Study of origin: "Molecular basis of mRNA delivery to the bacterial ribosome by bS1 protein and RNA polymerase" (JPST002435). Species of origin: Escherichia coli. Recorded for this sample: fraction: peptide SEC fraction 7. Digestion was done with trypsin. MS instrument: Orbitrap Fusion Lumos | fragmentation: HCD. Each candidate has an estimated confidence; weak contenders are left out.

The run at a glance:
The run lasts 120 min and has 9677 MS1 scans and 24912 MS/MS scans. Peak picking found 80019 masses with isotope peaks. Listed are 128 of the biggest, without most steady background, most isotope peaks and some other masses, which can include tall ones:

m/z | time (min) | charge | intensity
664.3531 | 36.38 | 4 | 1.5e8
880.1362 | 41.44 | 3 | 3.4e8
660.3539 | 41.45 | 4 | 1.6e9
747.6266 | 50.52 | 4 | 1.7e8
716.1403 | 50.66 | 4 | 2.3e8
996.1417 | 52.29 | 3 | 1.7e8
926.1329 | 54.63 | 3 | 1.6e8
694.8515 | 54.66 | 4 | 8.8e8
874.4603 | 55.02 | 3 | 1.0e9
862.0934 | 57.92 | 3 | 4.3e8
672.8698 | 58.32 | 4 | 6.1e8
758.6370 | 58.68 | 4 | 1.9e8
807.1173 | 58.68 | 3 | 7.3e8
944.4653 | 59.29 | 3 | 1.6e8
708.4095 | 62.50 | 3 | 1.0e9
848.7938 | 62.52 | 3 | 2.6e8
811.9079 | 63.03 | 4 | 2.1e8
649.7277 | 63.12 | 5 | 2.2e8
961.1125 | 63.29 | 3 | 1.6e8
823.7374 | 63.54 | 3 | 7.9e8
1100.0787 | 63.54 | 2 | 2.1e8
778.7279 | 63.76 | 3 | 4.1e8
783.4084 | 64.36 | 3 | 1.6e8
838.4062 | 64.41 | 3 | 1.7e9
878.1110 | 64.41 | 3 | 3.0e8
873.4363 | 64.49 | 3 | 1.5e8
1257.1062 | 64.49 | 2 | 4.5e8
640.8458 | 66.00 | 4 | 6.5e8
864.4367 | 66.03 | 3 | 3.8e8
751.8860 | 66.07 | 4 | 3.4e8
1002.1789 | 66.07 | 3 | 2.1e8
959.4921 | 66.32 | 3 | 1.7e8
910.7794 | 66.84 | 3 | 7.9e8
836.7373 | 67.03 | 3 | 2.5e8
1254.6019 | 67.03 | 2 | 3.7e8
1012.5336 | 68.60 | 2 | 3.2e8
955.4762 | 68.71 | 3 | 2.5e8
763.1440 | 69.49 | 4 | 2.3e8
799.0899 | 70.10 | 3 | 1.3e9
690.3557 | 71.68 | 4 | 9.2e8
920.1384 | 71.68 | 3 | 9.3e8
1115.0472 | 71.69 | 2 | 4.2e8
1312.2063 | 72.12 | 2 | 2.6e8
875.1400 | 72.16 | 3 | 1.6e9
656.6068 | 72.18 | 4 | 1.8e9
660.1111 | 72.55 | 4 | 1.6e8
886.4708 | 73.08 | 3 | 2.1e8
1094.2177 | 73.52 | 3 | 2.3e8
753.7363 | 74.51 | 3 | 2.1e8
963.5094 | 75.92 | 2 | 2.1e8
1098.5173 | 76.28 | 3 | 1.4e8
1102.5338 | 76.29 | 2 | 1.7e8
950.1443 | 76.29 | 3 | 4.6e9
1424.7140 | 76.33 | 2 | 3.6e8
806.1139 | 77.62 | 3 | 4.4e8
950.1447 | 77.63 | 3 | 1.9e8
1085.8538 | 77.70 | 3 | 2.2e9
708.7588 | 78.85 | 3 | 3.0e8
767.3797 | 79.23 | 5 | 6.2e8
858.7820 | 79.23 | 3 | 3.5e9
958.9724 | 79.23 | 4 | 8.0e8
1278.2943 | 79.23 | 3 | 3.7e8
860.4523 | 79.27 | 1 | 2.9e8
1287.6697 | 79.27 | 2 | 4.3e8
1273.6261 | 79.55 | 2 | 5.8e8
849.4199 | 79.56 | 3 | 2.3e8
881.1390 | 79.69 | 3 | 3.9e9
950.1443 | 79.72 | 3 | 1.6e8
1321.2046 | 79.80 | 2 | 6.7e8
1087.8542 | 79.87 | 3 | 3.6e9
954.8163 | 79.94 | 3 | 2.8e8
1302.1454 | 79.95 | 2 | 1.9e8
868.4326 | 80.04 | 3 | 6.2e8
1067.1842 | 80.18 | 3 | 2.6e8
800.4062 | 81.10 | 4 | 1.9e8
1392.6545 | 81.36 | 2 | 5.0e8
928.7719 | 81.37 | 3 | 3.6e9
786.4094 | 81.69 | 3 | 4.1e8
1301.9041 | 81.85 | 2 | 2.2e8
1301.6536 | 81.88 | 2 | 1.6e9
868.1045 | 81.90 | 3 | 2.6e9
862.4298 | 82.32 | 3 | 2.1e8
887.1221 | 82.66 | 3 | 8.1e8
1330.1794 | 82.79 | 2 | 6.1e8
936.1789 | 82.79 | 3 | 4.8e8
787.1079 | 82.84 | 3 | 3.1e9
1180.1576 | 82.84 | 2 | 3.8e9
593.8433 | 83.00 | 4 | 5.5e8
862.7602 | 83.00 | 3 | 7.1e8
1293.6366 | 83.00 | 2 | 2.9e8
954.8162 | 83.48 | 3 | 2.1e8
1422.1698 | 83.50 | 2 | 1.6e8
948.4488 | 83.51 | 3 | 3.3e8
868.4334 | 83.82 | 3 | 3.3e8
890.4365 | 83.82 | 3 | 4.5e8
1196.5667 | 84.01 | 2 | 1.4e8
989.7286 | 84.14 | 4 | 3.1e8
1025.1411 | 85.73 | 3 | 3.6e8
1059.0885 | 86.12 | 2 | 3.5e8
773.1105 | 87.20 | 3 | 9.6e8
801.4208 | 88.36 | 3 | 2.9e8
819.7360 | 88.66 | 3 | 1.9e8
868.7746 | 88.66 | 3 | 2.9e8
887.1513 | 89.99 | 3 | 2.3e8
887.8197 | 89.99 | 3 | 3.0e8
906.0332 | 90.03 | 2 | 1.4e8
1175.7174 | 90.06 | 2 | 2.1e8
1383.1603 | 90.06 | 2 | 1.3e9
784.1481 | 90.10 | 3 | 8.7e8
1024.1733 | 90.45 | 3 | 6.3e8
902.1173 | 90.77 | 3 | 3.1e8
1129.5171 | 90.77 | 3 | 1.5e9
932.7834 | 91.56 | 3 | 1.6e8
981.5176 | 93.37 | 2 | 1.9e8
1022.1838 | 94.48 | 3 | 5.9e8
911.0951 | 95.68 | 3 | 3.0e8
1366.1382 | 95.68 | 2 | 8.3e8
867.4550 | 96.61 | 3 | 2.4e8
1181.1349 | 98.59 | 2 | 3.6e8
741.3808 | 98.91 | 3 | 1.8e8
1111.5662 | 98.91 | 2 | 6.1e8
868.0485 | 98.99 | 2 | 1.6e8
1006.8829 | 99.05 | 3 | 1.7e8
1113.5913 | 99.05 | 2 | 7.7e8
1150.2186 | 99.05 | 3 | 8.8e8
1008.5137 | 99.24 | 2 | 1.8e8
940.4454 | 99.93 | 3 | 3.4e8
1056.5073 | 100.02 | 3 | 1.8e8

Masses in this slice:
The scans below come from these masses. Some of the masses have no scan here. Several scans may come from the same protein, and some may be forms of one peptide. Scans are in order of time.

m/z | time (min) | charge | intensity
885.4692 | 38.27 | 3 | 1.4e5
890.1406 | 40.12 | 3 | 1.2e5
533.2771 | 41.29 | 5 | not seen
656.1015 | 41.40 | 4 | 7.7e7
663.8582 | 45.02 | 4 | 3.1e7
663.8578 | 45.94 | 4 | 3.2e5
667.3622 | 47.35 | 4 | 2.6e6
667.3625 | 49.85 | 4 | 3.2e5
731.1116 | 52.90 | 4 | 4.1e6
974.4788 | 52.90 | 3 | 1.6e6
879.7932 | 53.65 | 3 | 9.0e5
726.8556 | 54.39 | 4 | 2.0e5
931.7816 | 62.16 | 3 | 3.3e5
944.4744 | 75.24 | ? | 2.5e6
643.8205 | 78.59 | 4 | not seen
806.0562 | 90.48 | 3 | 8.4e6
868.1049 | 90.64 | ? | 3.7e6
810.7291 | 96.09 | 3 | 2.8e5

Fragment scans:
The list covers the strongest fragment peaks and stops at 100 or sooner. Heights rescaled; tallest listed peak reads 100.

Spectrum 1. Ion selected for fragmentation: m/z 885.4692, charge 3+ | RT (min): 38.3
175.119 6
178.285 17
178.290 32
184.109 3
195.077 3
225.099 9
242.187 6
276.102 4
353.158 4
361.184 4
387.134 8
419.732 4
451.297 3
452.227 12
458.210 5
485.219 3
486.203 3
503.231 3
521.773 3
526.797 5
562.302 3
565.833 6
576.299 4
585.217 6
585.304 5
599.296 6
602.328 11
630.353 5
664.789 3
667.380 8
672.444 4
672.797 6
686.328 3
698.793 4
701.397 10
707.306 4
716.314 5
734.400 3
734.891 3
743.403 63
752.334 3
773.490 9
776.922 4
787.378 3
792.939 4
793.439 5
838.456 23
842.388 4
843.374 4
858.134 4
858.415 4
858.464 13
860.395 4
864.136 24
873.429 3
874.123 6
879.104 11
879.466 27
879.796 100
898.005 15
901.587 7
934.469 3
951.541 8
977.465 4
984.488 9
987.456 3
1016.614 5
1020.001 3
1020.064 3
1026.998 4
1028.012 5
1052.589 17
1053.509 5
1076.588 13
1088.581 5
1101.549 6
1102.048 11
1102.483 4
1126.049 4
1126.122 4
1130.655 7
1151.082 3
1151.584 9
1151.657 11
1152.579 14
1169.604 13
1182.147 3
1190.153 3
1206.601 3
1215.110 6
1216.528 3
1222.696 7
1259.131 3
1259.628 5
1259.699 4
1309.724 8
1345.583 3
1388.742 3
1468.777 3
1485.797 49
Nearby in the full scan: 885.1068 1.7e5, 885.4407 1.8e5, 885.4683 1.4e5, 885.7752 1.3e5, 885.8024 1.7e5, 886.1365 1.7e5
Candidate sequences: {"QM(+15.99)QVGGKDPLVPEENDKTTVIALR": "confident, 99%"}
Ions assigned: [(175.119, "y1"), (672.444, "y6"), (773.490, "y7"), (901.587, "y8"), (451.297, "y8++"), (1016.614, "y9"), (1130.655, "y10"), (565.833, "y10++"), (1259.699, "y11"), (630.353, "y11++"), (1388.742, "y12"), (1485.797, "y13"), (743.403, "y13++"), (792.939, "y14++"), (898.005, "y16++"), (1076.588, "y20++"), (1126.122, "y21++"), (1190.153, "y22++"), (276.102, "b2"), (503.231, "b4"), (860.395, "b8"), (1169.604, "b11"), (585.304, "b11++"), (1468.777, "y13-NH3"), (734.400, "y13-H2O++"), (734.891, "y13-NH3++"), (387.134, "b3-NH3"), (485.219, "b4-H2O"), (486.203, "b4-NH3"), (842.388, "b8-H2O"), (843.374, "b8-NH3"), (1053.509, "b10-NH3"), (1151.584, "b11-H2O"), (1152.579, "b11-NH3"), (576.299, "b11-H2O++"), (864.136, "precursor-CH4SO+++"), (879.466, "precursor-H2O+++"), (879.796, "precursor-NH3+++"), (585.217, "int PEEND"), (793.439, "y14++ 13C")]
Probable co-eluting peptide: HSQVFSTAEDNQSAVTIHVLQGER/3 at m/z 885.11, with b2 225.099, b3 353.158, y3 361.184, b4 452.227, b5 599.296, y5 602.328, b6 686.328, y6 701.397, b7 787.378, y7 838.456, b8 858.415, y8 951.541, b9 987.456, y9 1052.589, b10 1102.483, y10 1151.657, b11 1216.528, y11 1222.696, y12 1309.724

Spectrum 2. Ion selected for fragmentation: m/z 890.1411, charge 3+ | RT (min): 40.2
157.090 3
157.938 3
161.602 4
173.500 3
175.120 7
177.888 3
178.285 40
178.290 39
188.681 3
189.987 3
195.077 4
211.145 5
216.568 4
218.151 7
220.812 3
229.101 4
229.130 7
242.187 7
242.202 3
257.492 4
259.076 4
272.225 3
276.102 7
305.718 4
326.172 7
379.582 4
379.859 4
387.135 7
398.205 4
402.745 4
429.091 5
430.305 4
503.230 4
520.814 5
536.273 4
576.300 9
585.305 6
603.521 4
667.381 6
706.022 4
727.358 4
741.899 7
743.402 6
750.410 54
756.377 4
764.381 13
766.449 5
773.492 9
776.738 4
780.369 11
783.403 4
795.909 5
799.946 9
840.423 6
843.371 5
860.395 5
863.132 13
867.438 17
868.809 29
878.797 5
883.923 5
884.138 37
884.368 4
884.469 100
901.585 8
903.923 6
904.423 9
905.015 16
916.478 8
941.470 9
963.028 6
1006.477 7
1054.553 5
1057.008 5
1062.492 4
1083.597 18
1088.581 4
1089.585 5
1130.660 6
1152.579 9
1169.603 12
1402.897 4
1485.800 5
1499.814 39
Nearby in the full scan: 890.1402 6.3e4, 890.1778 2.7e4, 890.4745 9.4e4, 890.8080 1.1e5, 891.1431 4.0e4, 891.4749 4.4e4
Candidate sequences: {"QM(+15.99)QVGGKDPLVPE(+14.02)ENDKTTVIALR": "doubtful, 20%", "QM(+15.99)QVGGKDPLVPEE(+14.02)NDKTTVIALR": "doubtful, 20%"}
Ions assigned under the best match: [(175.120, "y1"), (773.492, "y7"), (901.585, "y8"), (1130.660, "y10"), (1499.814, "y13"), (750.410, "y13++"), (799.946, "y14++"), (905.015, "y16++"), (1083.597, "y20++"), (276.102, "b2"), (503.230, "b4"), (860.395, "b8"), (1169.603, "b11"), (585.305, "b11++"), (741.899, "y13-NH3++"), (259.076, "b2-NH3"), (387.135, "b3-NH3"), (727.358, "b7-H2O"), (843.371, "b8-NH3"), (1152.579, "b11-NH3"), (576.300, "b11-H2O++"), (868.809, "precursor-CH4SO+++"), (884.138, "precursor-H2O+++"), (884.469, "precursor-NH3+++"), (211.145, "int PL"), (326.172, "int DPL"), (398.205, "int GKDP")]

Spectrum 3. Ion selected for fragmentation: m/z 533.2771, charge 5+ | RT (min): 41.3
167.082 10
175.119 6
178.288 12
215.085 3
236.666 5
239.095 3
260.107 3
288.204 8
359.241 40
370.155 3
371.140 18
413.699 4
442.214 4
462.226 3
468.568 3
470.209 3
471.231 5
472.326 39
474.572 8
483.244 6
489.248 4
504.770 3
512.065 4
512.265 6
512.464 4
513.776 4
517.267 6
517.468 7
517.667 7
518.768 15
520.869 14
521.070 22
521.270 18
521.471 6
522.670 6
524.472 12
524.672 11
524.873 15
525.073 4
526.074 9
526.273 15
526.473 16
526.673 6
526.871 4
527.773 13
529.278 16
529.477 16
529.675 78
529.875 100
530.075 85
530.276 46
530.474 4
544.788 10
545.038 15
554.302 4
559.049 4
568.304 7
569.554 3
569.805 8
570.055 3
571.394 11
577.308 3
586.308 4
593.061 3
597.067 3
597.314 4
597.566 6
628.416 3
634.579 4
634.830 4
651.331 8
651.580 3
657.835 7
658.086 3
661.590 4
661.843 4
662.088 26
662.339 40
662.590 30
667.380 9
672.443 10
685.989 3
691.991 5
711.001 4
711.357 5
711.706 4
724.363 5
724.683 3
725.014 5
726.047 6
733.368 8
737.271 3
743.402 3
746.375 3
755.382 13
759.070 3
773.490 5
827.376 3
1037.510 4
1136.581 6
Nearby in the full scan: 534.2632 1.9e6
Against scan 1, the neutral mass is about 7.96 Da heavier. Recurring here: scan 1's y1, y6 and y7.
Candidate sequences: {"QMQVGGKDPLVPEENDKTTVIALR, carrying an aluminium ion in place of three protons (+23.958 Da) at an undetermined site": "fairly confident, 90%"}
Ions assigned: [(175.119, "y1"), (288.204, "y2"), (359.241, "y3"), (472.326, "y4"), (236.666, "y4++"), (571.394, "y5"), (672.443, "y6"), (773.490, "y7"), (755.382, "y13++"), (726.047, "y20+++"), (759.070, "y21+++"), (260.107, "b2"), (471.231, "b9++"), (527.773, "b10++"), (577.308, "b11++"), (746.375, "y13-H2O++"), (370.155, "b3-H2O"), (371.140, "b3-NH3"), (470.209, "b4-NH3"), (711.357, "b7-H2O"), (827.376, "b8-NH3"), (413.699, "b8-H2O++"), (462.226, "b9-H2O++"), (1037.510, "b10-NH3"), (518.768, "b10-H2O++"), (1136.581, "b11-NH3"), (568.304, "b11-H2O++"), (529.675, "precursor-H2O^5"), (529.875, "precursor-NH3^5"), (737.271, "int PE(+23.96)ENDK"), (530.075, "precursor-NH3^5 13C"), (530.276, "precursor-NH3^5 13C2"), (530.474, "precursor-NH3^5 13C3")]

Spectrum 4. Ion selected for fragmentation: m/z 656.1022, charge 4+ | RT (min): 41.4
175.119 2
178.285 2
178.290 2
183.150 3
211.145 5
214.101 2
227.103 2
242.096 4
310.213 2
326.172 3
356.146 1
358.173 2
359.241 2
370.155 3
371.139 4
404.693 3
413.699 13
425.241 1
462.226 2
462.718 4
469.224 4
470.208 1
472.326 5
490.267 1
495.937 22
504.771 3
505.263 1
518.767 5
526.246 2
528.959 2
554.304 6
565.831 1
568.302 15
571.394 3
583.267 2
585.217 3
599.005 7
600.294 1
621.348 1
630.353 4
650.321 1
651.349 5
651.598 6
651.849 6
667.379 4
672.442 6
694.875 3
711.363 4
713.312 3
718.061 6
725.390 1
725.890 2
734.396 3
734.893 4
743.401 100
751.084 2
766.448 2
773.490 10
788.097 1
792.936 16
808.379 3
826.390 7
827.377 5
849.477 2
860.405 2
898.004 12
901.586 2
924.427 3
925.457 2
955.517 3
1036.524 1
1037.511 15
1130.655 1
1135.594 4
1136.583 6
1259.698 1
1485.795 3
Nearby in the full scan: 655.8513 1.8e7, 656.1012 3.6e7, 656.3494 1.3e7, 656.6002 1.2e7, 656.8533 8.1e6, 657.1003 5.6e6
Against scan 1, this peptide measures about 33.01 Da lighter. Shared peaks include scan 1's y10, y10++, y11, y11++, y13, y13++, y14++ and y16++. Moved by the same mass: that scan's b8 to 827.377, b11 to 1136.583.
Candidate sequences: {"(-17.03)-QMQVGGKDPLVPEENDKTTVIALR": "fairly confident, 90%"}
Ions assigned: [(175.119, "y1"), (359.241, "y3"), (472.326, "y4"), (571.394, "y5"), (672.442, "y6"), (773.490, "y7"), (901.586, "y8"), (1130.655, "y10"), (565.831, "y10++"), (1259.698, "y11"), (630.353, "y11++"), (694.875, "y12++"), (1485.795, "y13"), (743.401, "y13++"), (495.937, "y13+++"), (792.936, "y14++"), (528.959, "y14+++"), (849.477, "y15++"), (898.004, "y16++"), (599.005, "y16+++"), (955.517, "y17++"), (718.061, "y20+++"), (751.084, "y21+++"), (371.139, "b3"), (470.208, "b4"), (827.377, "b8"), (924.427, "b9"), (462.718, "b9++"), (1037.511, "b10"), (1136.583, "b11"), (621.348, "y11-H2O++"), (734.396, "y13-H2O++"), (734.893, "y13-NH3++"), (651.598, "precursor-H2O++++"), (183.150, "int PL-CO"), (211.145, "int PL"), (227.103, "int PE"), (310.213, "int PLV"), (326.172, "int DPL"), (356.146, "int PEE"), (358.173, "int NDK"), (425.241, "int DPLV"), (585.217, "int PEEND"), (713.312, "int PEENDK"), (651.849, "precursor-H2O++++ 13C")]

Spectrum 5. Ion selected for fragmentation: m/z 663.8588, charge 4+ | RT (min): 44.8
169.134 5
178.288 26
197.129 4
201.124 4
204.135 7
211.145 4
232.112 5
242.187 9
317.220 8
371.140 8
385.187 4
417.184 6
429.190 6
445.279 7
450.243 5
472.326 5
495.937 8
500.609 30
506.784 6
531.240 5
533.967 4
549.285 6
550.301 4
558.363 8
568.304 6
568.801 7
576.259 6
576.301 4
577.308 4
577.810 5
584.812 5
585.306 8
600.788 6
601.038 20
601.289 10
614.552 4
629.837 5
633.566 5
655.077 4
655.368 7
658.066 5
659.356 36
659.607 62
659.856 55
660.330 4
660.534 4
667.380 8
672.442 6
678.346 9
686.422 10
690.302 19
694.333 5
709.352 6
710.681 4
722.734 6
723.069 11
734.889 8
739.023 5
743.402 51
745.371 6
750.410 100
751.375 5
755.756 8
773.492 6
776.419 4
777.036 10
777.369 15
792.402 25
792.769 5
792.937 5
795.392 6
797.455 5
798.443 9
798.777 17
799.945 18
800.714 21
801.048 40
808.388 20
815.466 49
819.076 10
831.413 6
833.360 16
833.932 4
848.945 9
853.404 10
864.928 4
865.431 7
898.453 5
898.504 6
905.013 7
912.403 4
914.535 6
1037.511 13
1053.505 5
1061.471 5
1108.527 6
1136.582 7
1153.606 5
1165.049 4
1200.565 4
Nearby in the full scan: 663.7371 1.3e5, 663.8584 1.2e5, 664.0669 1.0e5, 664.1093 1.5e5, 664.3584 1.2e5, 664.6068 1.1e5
Candidate sequences: {"QMQVGGKDPLVPEE(+14.02)NDKTTVIALR": "doubtful, 15%", "QMQVGGKDPLVPE(+14.02)ENDKTTVIALR": "doubtful, 15%", "QMQVGGKDPLVPEEND(+14.02)KTTVIALR": "doubtful, 5%"}
Ions assigned under the best match: [(472.326, "y4"), (672.442, "y6"), (773.492, "y7"), (750.410, "y13++"), (500.609, "y13+++"), (799.945, "y14++"), (905.013, "y16++"), (722.734, "y20+++"), (755.756, "y21+++"), (798.443, "y22+++"), (1153.606, "b11"), (577.308, "b11++"), (371.140, "b3-NH3"), (1037.511, "b10-NH3"), (1136.582, "b11-NH3"), (568.304, "b11-H2O++"), (232.112, "a2"), (659.356, "precursor-H2O++++"), (659.607, "precursor-NH3++++"), (568.801, "b11-H2O++ 13C"), (577.810, "b11++ 13C"), (659.856, "precursor-NH3++++ 13C"), (723.069, "y20+++ 13C"), (798.777, "y22+++ 13C")]

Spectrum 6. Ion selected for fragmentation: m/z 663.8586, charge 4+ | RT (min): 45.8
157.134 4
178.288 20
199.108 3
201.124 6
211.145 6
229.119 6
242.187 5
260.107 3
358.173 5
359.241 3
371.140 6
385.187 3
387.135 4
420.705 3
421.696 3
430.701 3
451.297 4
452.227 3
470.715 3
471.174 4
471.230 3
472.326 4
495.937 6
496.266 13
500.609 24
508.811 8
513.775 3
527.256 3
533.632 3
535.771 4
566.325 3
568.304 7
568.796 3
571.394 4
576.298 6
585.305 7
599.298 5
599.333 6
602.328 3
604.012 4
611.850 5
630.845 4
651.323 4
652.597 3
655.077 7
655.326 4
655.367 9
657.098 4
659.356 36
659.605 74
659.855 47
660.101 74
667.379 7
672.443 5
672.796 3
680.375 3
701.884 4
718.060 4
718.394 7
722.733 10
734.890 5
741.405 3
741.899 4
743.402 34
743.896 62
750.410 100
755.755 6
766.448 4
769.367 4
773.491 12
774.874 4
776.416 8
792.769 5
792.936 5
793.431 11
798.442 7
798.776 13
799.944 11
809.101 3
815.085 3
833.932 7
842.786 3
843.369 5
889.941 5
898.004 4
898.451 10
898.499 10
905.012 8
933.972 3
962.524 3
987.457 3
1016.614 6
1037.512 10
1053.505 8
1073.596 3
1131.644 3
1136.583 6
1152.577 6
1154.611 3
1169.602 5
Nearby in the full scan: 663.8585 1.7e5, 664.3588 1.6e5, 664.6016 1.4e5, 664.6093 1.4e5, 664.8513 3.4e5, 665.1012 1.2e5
Candidate sequences: {"QMQVGGKDPLVPE(+14.02)ENDKTTVIALR": "tentative, 45%", "QMQVGGKDPLVPEE(+14.02)NDKTTVIALR": "tentative, 45%"}
Ions assigned under the best match: [(359.241, "y3"), (472.326, "y4"), (571.394, "y5"), (672.443, "y6"), (773.491, "y7"), (451.297, "y8++"), (1016.614, "y9"), (508.811, "y9++"), (701.884, "y12++"), (750.410, "y13++"), (500.609, "y13+++"), (799.944, "y14++"), (533.632, "y14+++"), (905.012, "y16++"), (962.524, "y17++"), (722.733, "y20+++"), (755.755, "y21+++"), (798.442, "y22+++"), (260.107, "b2"), (471.230, "b9++"), (741.405, "y13-H2O++"), (741.899, "y13-NH3++"), (371.140, "b3-NH3"), (1037.512, "b10-NH3"), (1136.583, "b11-NH3"), (568.304, "b11-H2O++"), (568.796, "b11-NH3++"), (659.356, "precursor-H2O++++"), (659.605, "precursor-NH3++++"), (358.173, "int NDK"), (659.855, "precursor-NH3++++ 13C"), (660.101, "precursor-NH3++++ 13C2"), (798.776, "y22+++ 13C")]

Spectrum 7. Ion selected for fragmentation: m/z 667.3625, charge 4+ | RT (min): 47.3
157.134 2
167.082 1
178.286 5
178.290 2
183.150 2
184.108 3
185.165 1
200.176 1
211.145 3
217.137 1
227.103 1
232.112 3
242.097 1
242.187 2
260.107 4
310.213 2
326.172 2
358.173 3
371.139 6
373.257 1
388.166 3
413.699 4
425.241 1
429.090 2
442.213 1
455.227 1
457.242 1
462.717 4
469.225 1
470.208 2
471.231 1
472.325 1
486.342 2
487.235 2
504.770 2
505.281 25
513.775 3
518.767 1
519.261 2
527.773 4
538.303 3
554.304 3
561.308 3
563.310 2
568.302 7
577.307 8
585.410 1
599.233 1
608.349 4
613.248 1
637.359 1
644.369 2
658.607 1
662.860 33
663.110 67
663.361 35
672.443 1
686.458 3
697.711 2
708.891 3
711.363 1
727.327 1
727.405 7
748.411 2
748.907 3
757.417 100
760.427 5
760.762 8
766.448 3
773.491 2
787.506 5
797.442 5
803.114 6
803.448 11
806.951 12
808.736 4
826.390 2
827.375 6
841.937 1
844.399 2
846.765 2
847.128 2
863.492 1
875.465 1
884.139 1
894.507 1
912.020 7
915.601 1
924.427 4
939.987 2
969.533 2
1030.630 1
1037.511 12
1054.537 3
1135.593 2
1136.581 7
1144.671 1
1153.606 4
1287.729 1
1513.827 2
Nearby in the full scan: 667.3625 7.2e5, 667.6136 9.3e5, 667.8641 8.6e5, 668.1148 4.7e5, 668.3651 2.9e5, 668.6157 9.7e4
Relative to scan 3, this peptide measures about 4.07 Da heavier. The peaks in common include that scan's b2, b9++, b10++ and b11++. Moved by the same mass, divided by the ion's charge: scan 3's y13++ to 757.417, y20+++ to 727.405, y21+++ to 760.427.
Candidate sequences: {"QMQVGGKDPLVPEE(+14.02)NDKTTVIALR(+14.02)": "leaning, 80%", "QMQVGGKDPLVPE(+14.02)ENDKTTVIALR(+14.02)": "doubtful, 10%"}
Ions assigned under the best match: [(373.257, "y3"), (486.342, "y4"), (585.410, "y5"), (686.458, "y6"), (787.506, "y7"), (915.601, "y8"), (1030.630, "y9"), (1144.671, "y10"), (1287.729, "y11"), (644.369, "y11++"), (708.891, "y12++"), (1513.827, "y13"), (757.417, "y13++"), (505.281, "y13+++"), (806.951, "y14++"), (538.303, "y14+++"), (863.492, "y15++"), (912.020, "y16++"), (608.349, "y16+++"), (969.533, "y17++"), (727.405, "y20+++"), (760.427, "y21+++"), (803.114, "y22+++"), (260.107, "b2"), (388.166, "b3"), (487.235, "b4"), (844.399, "b8"), (471.231, "b9++"), (1054.537, "b10"), (527.773, "b10++"), (1153.606, "b11"), (577.307, "b11++"), (748.411, "y13-H2O++"), (748.907, "y13-NH3++"), (242.097, "b2-H2O"), (371.139, "b3-NH3"), (469.225, "b4-H2O"), (470.208, "b4-NH3"), (711.363, "b7-H2O"), (826.390, "b8-H2O"), (827.375, "b8-NH3"), (413.699, "b8-H2O++"), (924.427, "b9-NH3"), (462.717, "b9-NH3++"), (1037.511, "b10-NH3"), (518.767, "b10-H2O++"), (519.261, "b10-NH3++"), (1135.593, "b11-H2O"), (1136.581, "b11-NH3"), (568.302, "b11-H2O++"), (232.112, "a2"), (662.860, "precursor-H2O++++"), (663.110, "precursor-NH3++++"), (183.150, "int PL-CO"), (211.145, "int PL"), (227.103, "int PE"), (310.213, "int PLV"), (326.172, "int DPL"), (358.173, "int NDK"), (425.241, "int DPLV"), (599.233, "int PEE(+14.02)ND"), (727.327, "int PEE(+14.02)NDK"), (663.361, "precursor-NH3++++ 13C"), (760.762, "y21+++ 13C"), (803.448, "y22+++ 13C")]

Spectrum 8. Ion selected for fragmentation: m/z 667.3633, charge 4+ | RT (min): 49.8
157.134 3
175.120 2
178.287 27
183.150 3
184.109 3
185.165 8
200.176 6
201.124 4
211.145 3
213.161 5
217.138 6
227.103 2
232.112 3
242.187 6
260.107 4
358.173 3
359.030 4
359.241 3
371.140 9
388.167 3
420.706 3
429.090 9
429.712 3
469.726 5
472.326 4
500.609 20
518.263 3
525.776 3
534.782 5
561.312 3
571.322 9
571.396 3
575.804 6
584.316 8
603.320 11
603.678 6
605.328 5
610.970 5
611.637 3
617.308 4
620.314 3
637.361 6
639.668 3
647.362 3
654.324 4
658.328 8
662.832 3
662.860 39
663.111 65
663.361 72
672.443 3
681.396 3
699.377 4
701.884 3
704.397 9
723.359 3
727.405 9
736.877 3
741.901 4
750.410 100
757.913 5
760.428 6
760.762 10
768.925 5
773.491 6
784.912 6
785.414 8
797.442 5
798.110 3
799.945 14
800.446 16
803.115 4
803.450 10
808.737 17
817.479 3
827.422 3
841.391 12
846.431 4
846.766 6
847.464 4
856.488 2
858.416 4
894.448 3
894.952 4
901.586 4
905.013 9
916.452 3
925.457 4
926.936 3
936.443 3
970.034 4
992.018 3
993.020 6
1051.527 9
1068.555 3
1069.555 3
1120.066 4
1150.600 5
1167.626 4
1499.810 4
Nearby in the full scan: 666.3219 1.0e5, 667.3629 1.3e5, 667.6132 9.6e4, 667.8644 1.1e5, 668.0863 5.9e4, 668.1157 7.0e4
Candidate sequences: {"QMQVGGKD(+14.02)PLVPEE(+14.02)NDKTTVIALR": "tentative, 45%", "QMQVGGKD(+14.02)PLVPEEND(+14.02)KTTVIALR": "doubtful, 20%", "QMQVGGK(+14.02)DPLVPEE(+14.02)NDKTTVIALR": "doubtful, 15%", "QMQVGGK(+14.02)DPLVPEEND(+14.02)KTTVIALR": "doubtful, 5%"}
Ions assigned under the best match: [(175.120, "y1"), (359.241, "y3"), (472.326, "y4"), (571.396, "y5"), (672.443, "y6"), (773.491, "y7"), (901.586, "y8"), (637.361, "y11++"), (701.884, "y12++"), (1499.810, "y13"), (750.410, "y13++"), (500.609, "y13+++"), (799.945, "y14++"), (856.488, "y15++"), (571.322, "y15+++"), (905.013, "y16++"), (603.678, "y16+++"), (727.405, "y20+++"), (760.428, "y21+++"), (803.115, "y22+++"), (260.107, "b2"), (388.167, "b3"), (858.416, "b8"), (429.712, "b8++"), (1068.555, "b10"), (534.782, "b10++"), (1167.626, "b11"), (584.316, "b11++"), (741.901, "y13-NH3++"), (371.140, "b3-NH3"), (841.391, "b8-NH3"), (420.706, "b8-H2O++"), (469.726, "b9-NH3++"), (1051.527, "b10-NH3"), (525.776, "b10-H2O++"), (1150.600, "b11-NH3"), (575.804, "b11-NH3++"), (232.112, "a2"), (662.860, "precursor-H2O++++"), (663.111, "precursor-NH3++++"), (183.150, "int PL-CO"), (185.165, "int LV-CO"), (201.124, "int TV"), (211.145, "int PL"), (213.161, "int LV"), (227.103, "int D(+14.02)P"), (358.173, "int NDK"), (663.361, "precursor-NH3++++ 13C"), (760.762, "y21+++ 13C"), (800.446, "y14++ 13C"), (803.450, "y22+++ 13C"), (1069.555, "b10 13C")]

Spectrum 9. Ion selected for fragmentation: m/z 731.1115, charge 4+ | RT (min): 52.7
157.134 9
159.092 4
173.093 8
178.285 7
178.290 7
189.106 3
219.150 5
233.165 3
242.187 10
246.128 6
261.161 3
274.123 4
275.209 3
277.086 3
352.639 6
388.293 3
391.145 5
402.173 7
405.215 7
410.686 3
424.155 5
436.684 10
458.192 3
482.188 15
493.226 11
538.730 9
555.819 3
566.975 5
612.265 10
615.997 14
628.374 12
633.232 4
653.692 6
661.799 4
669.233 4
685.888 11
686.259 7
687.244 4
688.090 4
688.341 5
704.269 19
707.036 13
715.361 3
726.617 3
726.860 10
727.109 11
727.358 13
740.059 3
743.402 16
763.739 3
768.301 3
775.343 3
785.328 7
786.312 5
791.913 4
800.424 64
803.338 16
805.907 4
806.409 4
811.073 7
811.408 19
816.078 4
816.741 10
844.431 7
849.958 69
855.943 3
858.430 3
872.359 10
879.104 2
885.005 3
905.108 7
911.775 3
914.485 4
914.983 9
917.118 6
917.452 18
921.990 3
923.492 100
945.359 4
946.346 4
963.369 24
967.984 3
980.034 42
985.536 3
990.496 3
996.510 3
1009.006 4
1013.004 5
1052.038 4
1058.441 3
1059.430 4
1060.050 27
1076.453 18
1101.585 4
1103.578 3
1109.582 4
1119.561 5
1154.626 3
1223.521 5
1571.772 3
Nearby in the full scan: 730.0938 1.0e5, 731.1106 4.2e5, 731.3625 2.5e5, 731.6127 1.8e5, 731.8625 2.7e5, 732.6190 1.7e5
Candidate sequences: {"TANGC(+57.02)EAVC(+57.02)IFVNDDGSRPVLEELKK": "confident, 99%"}
Ions assigned: [(275.209, "y2"), (388.293, "y3"), (628.374, "y11++"), (685.888, "y12++"), (743.402, "y13++"), (800.424, "y14++"), (849.958, "y15++"), (566.975, "y15+++"), (923.492, "y16++"), (615.997, "y16+++"), (980.034, "y17++"), (653.692, "y17+++"), (1060.050, "y18++"), (707.036, "y18+++"), (1109.582, "y19++"), (740.059, "y19+++"), (763.739, "y20+++"), (879.104, "y23+++"), (917.118, "y24+++"), (688.090, "y24++++"), (173.093, "b2"), (633.232, "b6"), (704.269, "b7"), (803.338, "b8"), (963.369, "b9"), (1076.453, "b10"), (1223.521, "b11"), (791.913, "y14-NH3++"), (914.485, "y16-H2O++"), (914.983, "y16-NH3++"), (686.259, "b7-H2O"), (687.244, "b7-NH3"), (785.328, "b8-H2O"), (786.312, "b8-NH3"), (945.359, "b9-H2O"), (946.346, "b9-NH3"), (1058.441, "b10-H2O"), (1059.430, "b10-NH3"), (775.343, "a8"), (726.860, "precursor-NH3++++"), (233.165, "int IF-CO"), (242.187, "int LK"), (246.128, "int C(+57.02)I-CO"), (261.161, "int IF"), (274.123, "int C(+57.02)I"), (688.341, "y24++++ 13C"), (727.109, "precursor-NH3++++ 13C"), (727.358, "precursor-NH3++++ 13C2"), (917.452, "y24+++ 13C")]

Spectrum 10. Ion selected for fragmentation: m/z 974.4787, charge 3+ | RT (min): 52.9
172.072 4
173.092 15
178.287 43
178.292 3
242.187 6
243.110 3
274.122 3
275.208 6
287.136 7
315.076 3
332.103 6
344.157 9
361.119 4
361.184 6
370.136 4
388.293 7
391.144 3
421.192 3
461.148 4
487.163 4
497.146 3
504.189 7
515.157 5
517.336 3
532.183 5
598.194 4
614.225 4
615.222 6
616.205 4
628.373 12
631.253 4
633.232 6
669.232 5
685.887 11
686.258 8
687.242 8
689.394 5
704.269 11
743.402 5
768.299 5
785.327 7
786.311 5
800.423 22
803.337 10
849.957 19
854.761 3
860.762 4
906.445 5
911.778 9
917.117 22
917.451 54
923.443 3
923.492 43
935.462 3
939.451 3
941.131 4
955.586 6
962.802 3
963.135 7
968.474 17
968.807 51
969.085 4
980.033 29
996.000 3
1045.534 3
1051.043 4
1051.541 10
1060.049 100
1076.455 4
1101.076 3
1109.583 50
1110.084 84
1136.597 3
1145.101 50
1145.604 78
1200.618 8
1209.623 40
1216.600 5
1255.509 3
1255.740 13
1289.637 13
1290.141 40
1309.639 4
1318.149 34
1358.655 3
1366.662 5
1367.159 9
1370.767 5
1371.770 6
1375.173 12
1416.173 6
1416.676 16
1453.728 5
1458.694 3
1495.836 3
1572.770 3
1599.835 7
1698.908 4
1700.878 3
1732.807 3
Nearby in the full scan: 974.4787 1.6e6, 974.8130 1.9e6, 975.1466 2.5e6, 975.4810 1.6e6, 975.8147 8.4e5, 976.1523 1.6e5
Same neutral mass as scan 9, at another charge and at about the same time. Shared peaks include that scan's y13++, y14++, y15++, y16++, y17++, y18++, y19++ and y24+++.
Candidate sequences: {"TANGC(+57.02)EAVC(+57.02)IFVNDDGSRPVLEELKK": "confident, 99%"}
Ions assigned: [(275.208, "y2"), (388.293, "y3"), (517.336, "y4"), (955.586, "y8"), (1255.740, "y11"), (628.373, "y11++"), (1370.767, "y12"), (685.887, "y12++"), (743.402, "y13++"), (1599.835, "y14"), (800.423, "y14++"), (1698.908, "y15"), (849.957, "y15++"), (923.492, "y16++"), (980.033, "y17++"), (1060.049, "y18++"), (1109.583, "y19++"), (1145.101, "y20++"), (1209.623, "y21++"), (1289.637, "y22++"), (1318.149, "y23++"), (1375.173, "y24++"), (917.117, "y24+++"), (173.092, "b2"), (287.136, "b3"), (344.157, "b4"), (504.189, "b5"), (633.232, "b6"), (704.269, "b7"), (803.337, "b8"), (1076.455, "b10"), (1051.043, "y18-H2O++"), (1051.541, "y18-NH3++"), (1101.076, "y19-NH3++"), (1136.597, "y20-NH3++"), (1200.618, "y21-H2O++"), (1309.639, "y23-NH3++"), (1366.662, "y24-NH3++"), (487.163, "b5-NH3"), (615.222, "b6-H2O"), (616.205, "b6-NH3"), (686.258, "b7-H2O"), (687.242, "b7-NH3"), (785.327, "b8-H2O"), (786.311, "b8-NH3"), (968.474, "precursor-H2O+++"), (968.807, "precursor-NH3+++"), (172.072, "int NG"), (242.187, "int LK"), (243.110, "int ANG"), (274.122, "int C(+57.02)I"), (332.103, "int NGC(+57.02)"), (361.119, "int C(+57.02)EA"), (421.192, "int C(+57.02)IF"), (461.148, "int NGC(+57.02)E"), (917.451, "y24+++ 13C"), (1110.084, "y19++ 13C"), (1145.604, "y20++ 13C"), (1367.159, "y24-NH3++ 13C"), (1371.770, "y12 13C")]

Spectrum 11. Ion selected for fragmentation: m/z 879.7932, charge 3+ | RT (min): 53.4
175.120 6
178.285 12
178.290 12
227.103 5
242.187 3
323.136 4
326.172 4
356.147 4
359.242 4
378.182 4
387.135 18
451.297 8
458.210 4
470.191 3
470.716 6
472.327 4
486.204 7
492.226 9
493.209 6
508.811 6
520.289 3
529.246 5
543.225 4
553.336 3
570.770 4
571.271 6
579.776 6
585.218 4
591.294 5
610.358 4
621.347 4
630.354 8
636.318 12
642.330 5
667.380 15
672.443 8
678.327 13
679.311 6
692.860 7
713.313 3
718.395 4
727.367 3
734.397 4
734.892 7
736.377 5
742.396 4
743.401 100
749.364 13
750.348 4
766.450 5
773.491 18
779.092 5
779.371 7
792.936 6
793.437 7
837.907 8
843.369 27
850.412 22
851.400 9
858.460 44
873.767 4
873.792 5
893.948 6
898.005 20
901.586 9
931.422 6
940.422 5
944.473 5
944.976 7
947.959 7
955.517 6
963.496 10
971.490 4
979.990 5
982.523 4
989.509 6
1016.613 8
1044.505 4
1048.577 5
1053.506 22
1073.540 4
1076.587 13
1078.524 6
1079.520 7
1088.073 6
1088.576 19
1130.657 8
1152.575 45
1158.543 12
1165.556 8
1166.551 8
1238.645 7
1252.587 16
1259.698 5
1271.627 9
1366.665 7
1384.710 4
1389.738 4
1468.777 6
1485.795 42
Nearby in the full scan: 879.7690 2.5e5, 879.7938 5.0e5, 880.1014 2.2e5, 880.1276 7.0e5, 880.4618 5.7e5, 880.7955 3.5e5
Against scan 4, the neutral mass is about 15.98 Da heavier. The peaks in common include that scan's y10, y11, y11++, y13, y13++, y14++, y16++ and y17++. Moved by the same mass, divided by the ion's charge: that scan's b8 to 843.369, b9 to 940.422, b9++ to 470.716, b10 to 1053.506, b11 to 1152.575.
Candidate sequences: {"(-17.03)-QM(+15.99)QVGGKDPLVPEENDKTTVIALR": "confident, 99%"}
Ions assigned: [(175.120, "y1"), (359.242, "y3"), (472.327, "y4"), (672.443, "y6"), (773.491, "y7"), (901.586, "y8"), (451.297, "y8++"), (1016.613, "y9"), (508.811, "y9++"), (1130.657, "y10"), (1259.698, "y11"), (630.354, "y11++"), (1485.795, "y13"), (743.401, "y13++"), (792.936, "y14++"), (898.005, "y16++"), (955.517, "y17++"), (1076.587, "y20++"), (387.135, "b3"), (486.204, "b4"), (543.225, "b5"), (843.369, "b8"), (940.422, "b9"), (470.716, "b9++"), (1053.506, "b10"), (1152.575, "b11"), (621.347, "y11-H2O++"), (1468.777, "y13-NH3"), (734.397, "y13-H2O++"), (734.892, "y13-NH3++"), (323.136, "b3-CH4SO"), (779.371, "b8-CH4SO"), (989.509, "b10-CH4SO"), (1088.576, "b11-CH4SO"), (458.210, "a4"), (858.460, "precursor-CH4SO+++"), (873.792, "precursor-H2O+++"), (227.103, "int PE"), (326.172, "int DPL"), (356.147, "int PEE"), (470.191, "int PEEN"), (585.218, "int PEEND"), (713.313, "int PEENDK"), (793.437, "y14++ 13C")]

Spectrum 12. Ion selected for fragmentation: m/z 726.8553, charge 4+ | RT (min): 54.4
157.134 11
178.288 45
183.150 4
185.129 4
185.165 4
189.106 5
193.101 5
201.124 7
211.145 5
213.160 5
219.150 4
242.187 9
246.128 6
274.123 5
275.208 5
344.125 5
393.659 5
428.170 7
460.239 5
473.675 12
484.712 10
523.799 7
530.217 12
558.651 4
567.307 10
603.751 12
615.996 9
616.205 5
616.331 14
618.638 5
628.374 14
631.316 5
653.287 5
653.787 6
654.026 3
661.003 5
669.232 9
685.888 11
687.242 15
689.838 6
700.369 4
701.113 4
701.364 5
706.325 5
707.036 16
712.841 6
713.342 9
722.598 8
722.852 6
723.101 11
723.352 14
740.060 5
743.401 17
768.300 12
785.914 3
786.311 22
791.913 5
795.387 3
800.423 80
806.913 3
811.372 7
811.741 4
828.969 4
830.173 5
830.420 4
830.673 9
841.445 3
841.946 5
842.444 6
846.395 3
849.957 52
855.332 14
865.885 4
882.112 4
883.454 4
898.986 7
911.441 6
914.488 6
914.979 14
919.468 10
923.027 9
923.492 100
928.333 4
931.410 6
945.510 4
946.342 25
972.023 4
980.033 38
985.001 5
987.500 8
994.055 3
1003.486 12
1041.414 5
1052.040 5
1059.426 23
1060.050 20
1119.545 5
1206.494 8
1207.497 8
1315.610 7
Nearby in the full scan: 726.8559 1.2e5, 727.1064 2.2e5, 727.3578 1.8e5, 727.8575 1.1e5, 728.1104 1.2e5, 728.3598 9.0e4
Candidate sequences: {"TAN(-17.03)GC(+57.02)EAVC(+57.02)IFVNDDGSRPVLEELKK": "doubtful, 35%"}
Ions assigned: [(275.208, "y2"), (628.374, "y11++"), (685.888, "y12++"), (743.401, "y13++"), (800.423, "y14++"), (849.957, "y15++"), (923.492, "y16++"), (615.996, "y16+++"), (980.033, "y17++"), (1060.050, "y18++"), (707.036, "y18+++"), (740.060, "y19+++"), (911.441, "y24+++"), (616.205, "b6"), (687.242, "b7"), (786.311, "b8"), (946.342, "b9"), (1059.426, "b10"), (1206.494, "b11"), (1315.610, "b24++"), (791.913, "y14-NH3++"), (841.445, "y15-NH3++"), (914.488, "y16-H2O++"), (914.979, "y16-NH3++"), (669.232, "b7-H2O"), (768.300, "b8-H2O"), (928.333, "b9-H2O"), (1041.414, "b10-H2O"), (722.598, "precursor-NH3++++"), (185.165, "int VL-CO"), (213.160, "int VL"), (242.187, "int LK"), (246.128, "int C(+57.02)I-CO"), (274.123, "int C(+57.02)I"), (616.331, "y16+++ 13C"), (722.852, "precursor-NH3++++ 13C"), (723.101, "precursor-NH3++++ 13C2"), (723.352, "precursor-NH3++++ 13C3"), (841.946, "y15-NH3++ 13C"), (842.444, "y15-NH3++ 13C2"), (1207.497, "b11 13C")]

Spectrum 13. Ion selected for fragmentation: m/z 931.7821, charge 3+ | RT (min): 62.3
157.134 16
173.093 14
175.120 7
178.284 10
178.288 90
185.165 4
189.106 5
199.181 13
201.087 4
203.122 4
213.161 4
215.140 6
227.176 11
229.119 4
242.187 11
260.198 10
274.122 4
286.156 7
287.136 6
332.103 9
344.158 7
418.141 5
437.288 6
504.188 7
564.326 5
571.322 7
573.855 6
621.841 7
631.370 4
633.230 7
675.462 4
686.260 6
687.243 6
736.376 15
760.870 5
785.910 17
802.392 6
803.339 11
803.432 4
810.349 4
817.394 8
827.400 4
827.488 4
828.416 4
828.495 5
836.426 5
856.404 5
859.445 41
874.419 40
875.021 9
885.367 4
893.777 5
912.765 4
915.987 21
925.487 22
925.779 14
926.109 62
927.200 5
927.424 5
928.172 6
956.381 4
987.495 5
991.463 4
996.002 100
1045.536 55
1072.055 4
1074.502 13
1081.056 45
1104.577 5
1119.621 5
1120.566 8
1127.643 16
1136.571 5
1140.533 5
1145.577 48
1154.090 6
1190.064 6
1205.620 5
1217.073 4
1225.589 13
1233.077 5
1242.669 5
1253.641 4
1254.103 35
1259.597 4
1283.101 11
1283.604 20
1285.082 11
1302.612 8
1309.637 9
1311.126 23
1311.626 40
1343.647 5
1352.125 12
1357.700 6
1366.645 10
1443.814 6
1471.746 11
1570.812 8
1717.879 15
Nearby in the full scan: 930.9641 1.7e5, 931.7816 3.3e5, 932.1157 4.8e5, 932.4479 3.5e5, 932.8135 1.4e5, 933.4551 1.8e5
Against scan 10, this peptide measures about 128.09 Da lighter. Recurring here: that scan's b2, b3, b4, b5, b6 and b8. Shifted by that mass, divided by the ion's charge: scan 10's y3 to 260.198 (y2 here), y8 to 827.488 (y7 here), y11 to 1127.643 (y10 here), y11++ to 564.326 (y10++ here), y12 to 1242.669 (y11 here).
Candidate sequences: {"TANGC(+57.02)EAVC(+57.02)IFVNDDGSRPVLEELK": "confident, 99%"}
Ions assigned: [(260.198, "y2"), (631.370, "y5"), (827.488, "y7"), (1127.643, "y10"), (564.326, "y10++"), (1242.669, "y11"), (621.841, "y11++"), (1357.700, "y12"), (1471.746, "y13"), (736.376, "y13++"), (1570.812, "y14"), (785.910, "y14++"), (1717.879, "y15"), (859.445, "y15++"), (915.987, "y16++"), (996.002, "y17++"), (1045.536, "y18++"), (1081.056, "y19++"), (1145.577, "y20++"), (1225.589, "y21++"), (1254.103, "y22++"), (1311.126, "y23++"), (874.419, "y23+++"), (173.093, "b2"), (287.136, "b3"), (344.158, "b4"), (504.188, "b5"), (633.230, "b6"), (803.339, "b8"), (242.187, "y2-H2O"), (987.495, "y17-NH3++"), (1072.055, "y19-H2O++"), (1136.571, "y20-H2O++"), (1217.073, "y21-NH3++"), (1302.612, "y23-NH3++"), (686.260, "b7-H2O"), (687.243, "b7-NH3"), (925.779, "precursor-H2O+++"), (926.109, "precursor-NH3+++"), (185.165, "int VL-CO"), (201.087, "int EA"), (213.161, "int VL"), (274.122, "int C(+57.02)I"), (332.103, "int NGC(+57.02)"), (418.141, "int GC(+57.02)EA"), (1311.626, "y23++ 13C")]

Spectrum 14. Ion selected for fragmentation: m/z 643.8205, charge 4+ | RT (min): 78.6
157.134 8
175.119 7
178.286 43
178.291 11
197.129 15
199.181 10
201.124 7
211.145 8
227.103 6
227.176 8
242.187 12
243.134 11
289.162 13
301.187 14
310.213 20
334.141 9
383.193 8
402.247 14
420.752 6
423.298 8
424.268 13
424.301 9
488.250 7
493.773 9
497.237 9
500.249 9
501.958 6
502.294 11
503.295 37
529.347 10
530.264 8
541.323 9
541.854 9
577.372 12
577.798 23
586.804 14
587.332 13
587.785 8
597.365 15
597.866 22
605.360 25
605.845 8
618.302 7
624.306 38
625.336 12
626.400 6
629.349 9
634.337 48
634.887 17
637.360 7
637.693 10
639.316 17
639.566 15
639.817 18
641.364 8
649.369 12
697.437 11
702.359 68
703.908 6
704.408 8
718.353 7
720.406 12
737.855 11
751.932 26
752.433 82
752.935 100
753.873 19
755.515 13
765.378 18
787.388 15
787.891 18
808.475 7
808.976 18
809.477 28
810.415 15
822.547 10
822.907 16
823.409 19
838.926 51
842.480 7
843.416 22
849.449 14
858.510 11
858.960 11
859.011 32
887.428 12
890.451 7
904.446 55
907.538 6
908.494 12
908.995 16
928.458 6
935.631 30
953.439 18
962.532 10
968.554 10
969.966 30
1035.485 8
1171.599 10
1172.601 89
Candidate sequences: {"RVPAYDPEAVAEHAIGMMMTLNR": "confident, 99%"}
Ions assigned: [(175.119, "y1"), (289.162, "y2"), (402.247, "y3"), (503.295, "y4"), (634.337, "y5"), (765.378, "y6"), (383.193, "y6++"), (953.439, "y8"), (737.855, "y13++"), (787.388, "y14++"), (822.907, "y15++"), (887.428, "y16++"), (624.306, "y17+++"), (424.268, "b4"), (587.332, "b5"), (702.359, "b6"), (928.458, "b8"), (500.249, "b9++"), (718.353, "b13++"), (753.873, "b14++"), (810.415, "b15++"), (838.926, "b16++"), (904.446, "b17++"), (969.966, "b18++"), (1035.485, "b19++"), (639.316, "precursor-H2O++++"), (639.566, "precursor-NH3++++"), (639.817, "precursor-NH3++++ 13C"), (787.891, "y14++ 13C"), (823.409, "y15++ 13C")]

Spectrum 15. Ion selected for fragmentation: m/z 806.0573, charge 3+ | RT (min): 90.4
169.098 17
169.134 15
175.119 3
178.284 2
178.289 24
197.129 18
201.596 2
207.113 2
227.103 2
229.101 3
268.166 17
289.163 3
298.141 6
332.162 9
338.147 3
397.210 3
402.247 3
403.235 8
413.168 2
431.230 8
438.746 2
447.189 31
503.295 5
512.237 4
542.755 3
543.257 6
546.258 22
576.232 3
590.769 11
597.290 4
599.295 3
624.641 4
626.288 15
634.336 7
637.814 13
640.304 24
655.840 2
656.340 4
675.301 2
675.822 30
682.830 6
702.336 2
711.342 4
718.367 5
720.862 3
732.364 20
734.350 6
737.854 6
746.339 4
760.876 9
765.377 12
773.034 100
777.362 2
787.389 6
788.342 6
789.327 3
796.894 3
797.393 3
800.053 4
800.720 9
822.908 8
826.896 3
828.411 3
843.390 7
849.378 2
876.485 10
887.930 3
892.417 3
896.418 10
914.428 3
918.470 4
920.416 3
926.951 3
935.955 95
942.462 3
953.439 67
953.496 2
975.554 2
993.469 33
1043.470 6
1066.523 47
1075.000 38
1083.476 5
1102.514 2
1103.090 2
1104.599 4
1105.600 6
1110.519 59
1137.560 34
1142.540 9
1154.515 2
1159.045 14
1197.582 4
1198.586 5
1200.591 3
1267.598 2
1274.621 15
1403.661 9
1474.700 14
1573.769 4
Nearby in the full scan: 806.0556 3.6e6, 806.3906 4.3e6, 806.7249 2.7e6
Against scan 14, this peptide measures about 156.10 Da lighter. Shared peaks include scan 14's y3, y4, y5, y6, y8, y13++, y14++ and y15++. Shifted by that mass, divided by the ion's charge: scan 14's b4 to 268.166 (b3 here), b5 to 431.230 (b4 here), b6 to 546.258 (b5 here), b13++ to 640.304 (b12++ here), b14++ to 675.822 (b13++ here).
Candidate sequences: {"VPAYDPEAVAEHAIGMMMTLNR": "confident, 99%"}
Ions assigned: [(175.119, "y1"), (289.163, "y2"), (402.247, "y3"), (503.295, "y4"), (634.336, "y5"), (765.377, "y6"), (896.418, "y7"), (953.439, "y8"), (1066.523, "y9"), (1137.560, "y10"), (1274.621, "y11"), (637.814, "y11++"), (1403.661, "y12"), (702.336, "y12++"), (1474.700, "y13"), (737.854, "y13++"), (1573.769, "y14"), (787.389, "y14++"), (822.908, "y15++"), (935.955, "y17++"), (993.469, "y18++"), (1075.000, "y19++"), (1110.519, "y20++"), (1159.045, "y21++"), (773.034, "y21+++"), (197.129, "b2"), (268.166, "b3"), (431.230, "b4"), (546.258, "b5"), (843.390, "b8"), (942.462, "b9"), (1142.540, "b11"), (640.304, "b12++"), (675.822, "b13++"), (732.364, "b14++"), (760.876, "b15++"), (926.951, "y17-H2O++"), (169.134, "a2"), (403.235, "a4"), (800.053, "precursor-H2O+++"), (169.098, "int PA"), (227.103, "int PE"), (298.141, "int PEA"), (332.162, "int PAY"), (338.147, "int AEH"), (397.210, "int PEAV"), (413.168, "int DPEA"), (447.189, "int PAYD"), (597.290, "int PEAVAE")]

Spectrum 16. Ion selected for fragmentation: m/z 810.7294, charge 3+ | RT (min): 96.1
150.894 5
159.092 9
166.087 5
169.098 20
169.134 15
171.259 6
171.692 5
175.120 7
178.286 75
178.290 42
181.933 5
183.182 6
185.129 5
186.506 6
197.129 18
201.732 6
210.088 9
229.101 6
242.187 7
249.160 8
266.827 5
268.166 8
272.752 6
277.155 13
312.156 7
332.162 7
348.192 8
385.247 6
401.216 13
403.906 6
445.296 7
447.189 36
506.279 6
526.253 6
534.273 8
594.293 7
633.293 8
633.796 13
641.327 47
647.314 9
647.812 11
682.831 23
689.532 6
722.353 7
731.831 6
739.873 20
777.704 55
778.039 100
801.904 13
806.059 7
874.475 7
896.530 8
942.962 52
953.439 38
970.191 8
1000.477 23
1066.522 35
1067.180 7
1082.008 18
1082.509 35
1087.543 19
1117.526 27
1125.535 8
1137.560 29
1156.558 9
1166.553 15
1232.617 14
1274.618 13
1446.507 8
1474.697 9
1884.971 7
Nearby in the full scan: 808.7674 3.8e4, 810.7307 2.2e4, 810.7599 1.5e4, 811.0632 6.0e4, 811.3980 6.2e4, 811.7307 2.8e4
Candidate sequences: {"VPAYDPE(+14.02)AVAEHAIGMMMTLNR": "doubtful, 35%"}
Ions assigned: [(175.120, "y1"), (953.439, "y8"), (1066.522, "y9"), (1137.560, "y10"), (1274.618, "y11"), (1474.697, "y13"), (942.962, "y17++"), (1000.477, "y18++"), (1082.008, "y19++"), (1117.526, "y20++"), (777.704, "y21+++"), (197.129, "b2"), (268.166, "b3"), (1156.558, "b11"), (647.314, "b12++"), (682.831, "b13++"), (169.134, "a2"), (312.156, "int PE(+14.02)A"), (332.162, "int PAY"), (447.189, "int PAYD"), (647.812, "b12++ 13C"), (778.039, "y21+++ 13C"), (1082.509, "y19++ 13C")]

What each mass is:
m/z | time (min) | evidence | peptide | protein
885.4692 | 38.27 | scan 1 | QM(+15.99)QVGGKDPLVPEENDKTTVIALR | rpoZ
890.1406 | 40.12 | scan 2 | QM(+15.99)QVGGKDPLVPE(+14.02)ENDKTTVIALR (only a guess) | rpoZ, if the peptide is right
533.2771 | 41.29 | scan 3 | QMQVGGKDPLVPEENDKTTVIALR with an aluminium ion in place of three protons (+23.958 Da); the site is not settled | rpoZ
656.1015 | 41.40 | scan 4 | (-17.03)-QMQVGGKDPLVPEENDKTTVIALR | rpoZ
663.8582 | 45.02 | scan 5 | QMQVGGKDPLVPEE(+14.02)NDKTTVIALR (only a guess) | rpoZ, if the peptide is right
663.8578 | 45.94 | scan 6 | QMQVGGKDPLVPE(+14.02)ENDKTTVIALR (site uncertain) | rpoZ
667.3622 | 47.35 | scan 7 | QMQVGGKDPLVPEE(+14.02)NDKTTVIALR(+14.02) (site uncertain) | rpoZ
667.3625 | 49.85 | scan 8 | QMQVGGKD(+14.02)PLVPEE(+14.02)NDKTTVIALR (site uncertain) | rpoZ
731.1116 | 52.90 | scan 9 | TANGC(+57.02)EAVC(+57.02)IFVNDDGSRPVLEELKK | ldhA
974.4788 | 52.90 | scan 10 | TANGC(+57.02)EAVC(+57.02)IFVNDDGSRPVLEELKK | ldhA
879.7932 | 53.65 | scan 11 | (-17.03)-QM(+15.99)QVGGKDPLVPEENDKTTVIALR | rpoZ
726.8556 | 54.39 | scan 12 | TAN(-17.03)GC(+57.02)EAVC(+57.02)IFVNDDGSRPVLEELKK (only a guess) | ldhA, if the peptide is right
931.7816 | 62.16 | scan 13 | TANGC(+57.02)EAVC(+57.02)IFVNDDGSRPVLEELK | ldhA
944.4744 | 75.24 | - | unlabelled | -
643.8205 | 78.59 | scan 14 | RVPAYDPEAVAEHAIGMMMTLNR | ldhA
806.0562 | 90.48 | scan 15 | VPAYDPEAVAEHAIGMMMTLNR | ldhA
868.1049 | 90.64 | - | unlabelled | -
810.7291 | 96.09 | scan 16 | VPAYDPE(+14.02)AVAEHAIGMMMTLNR (only a guess) | ldhA, if the peptide is right

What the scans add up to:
- Scans 9, 10, 13, 14 and 15: 4 peptides of D-lactate dehydrogenase (ldhA, P52643). These scans cover residues 41-66 and 96-118 of its 329 residues. Scans 12 and 16 may belong here too.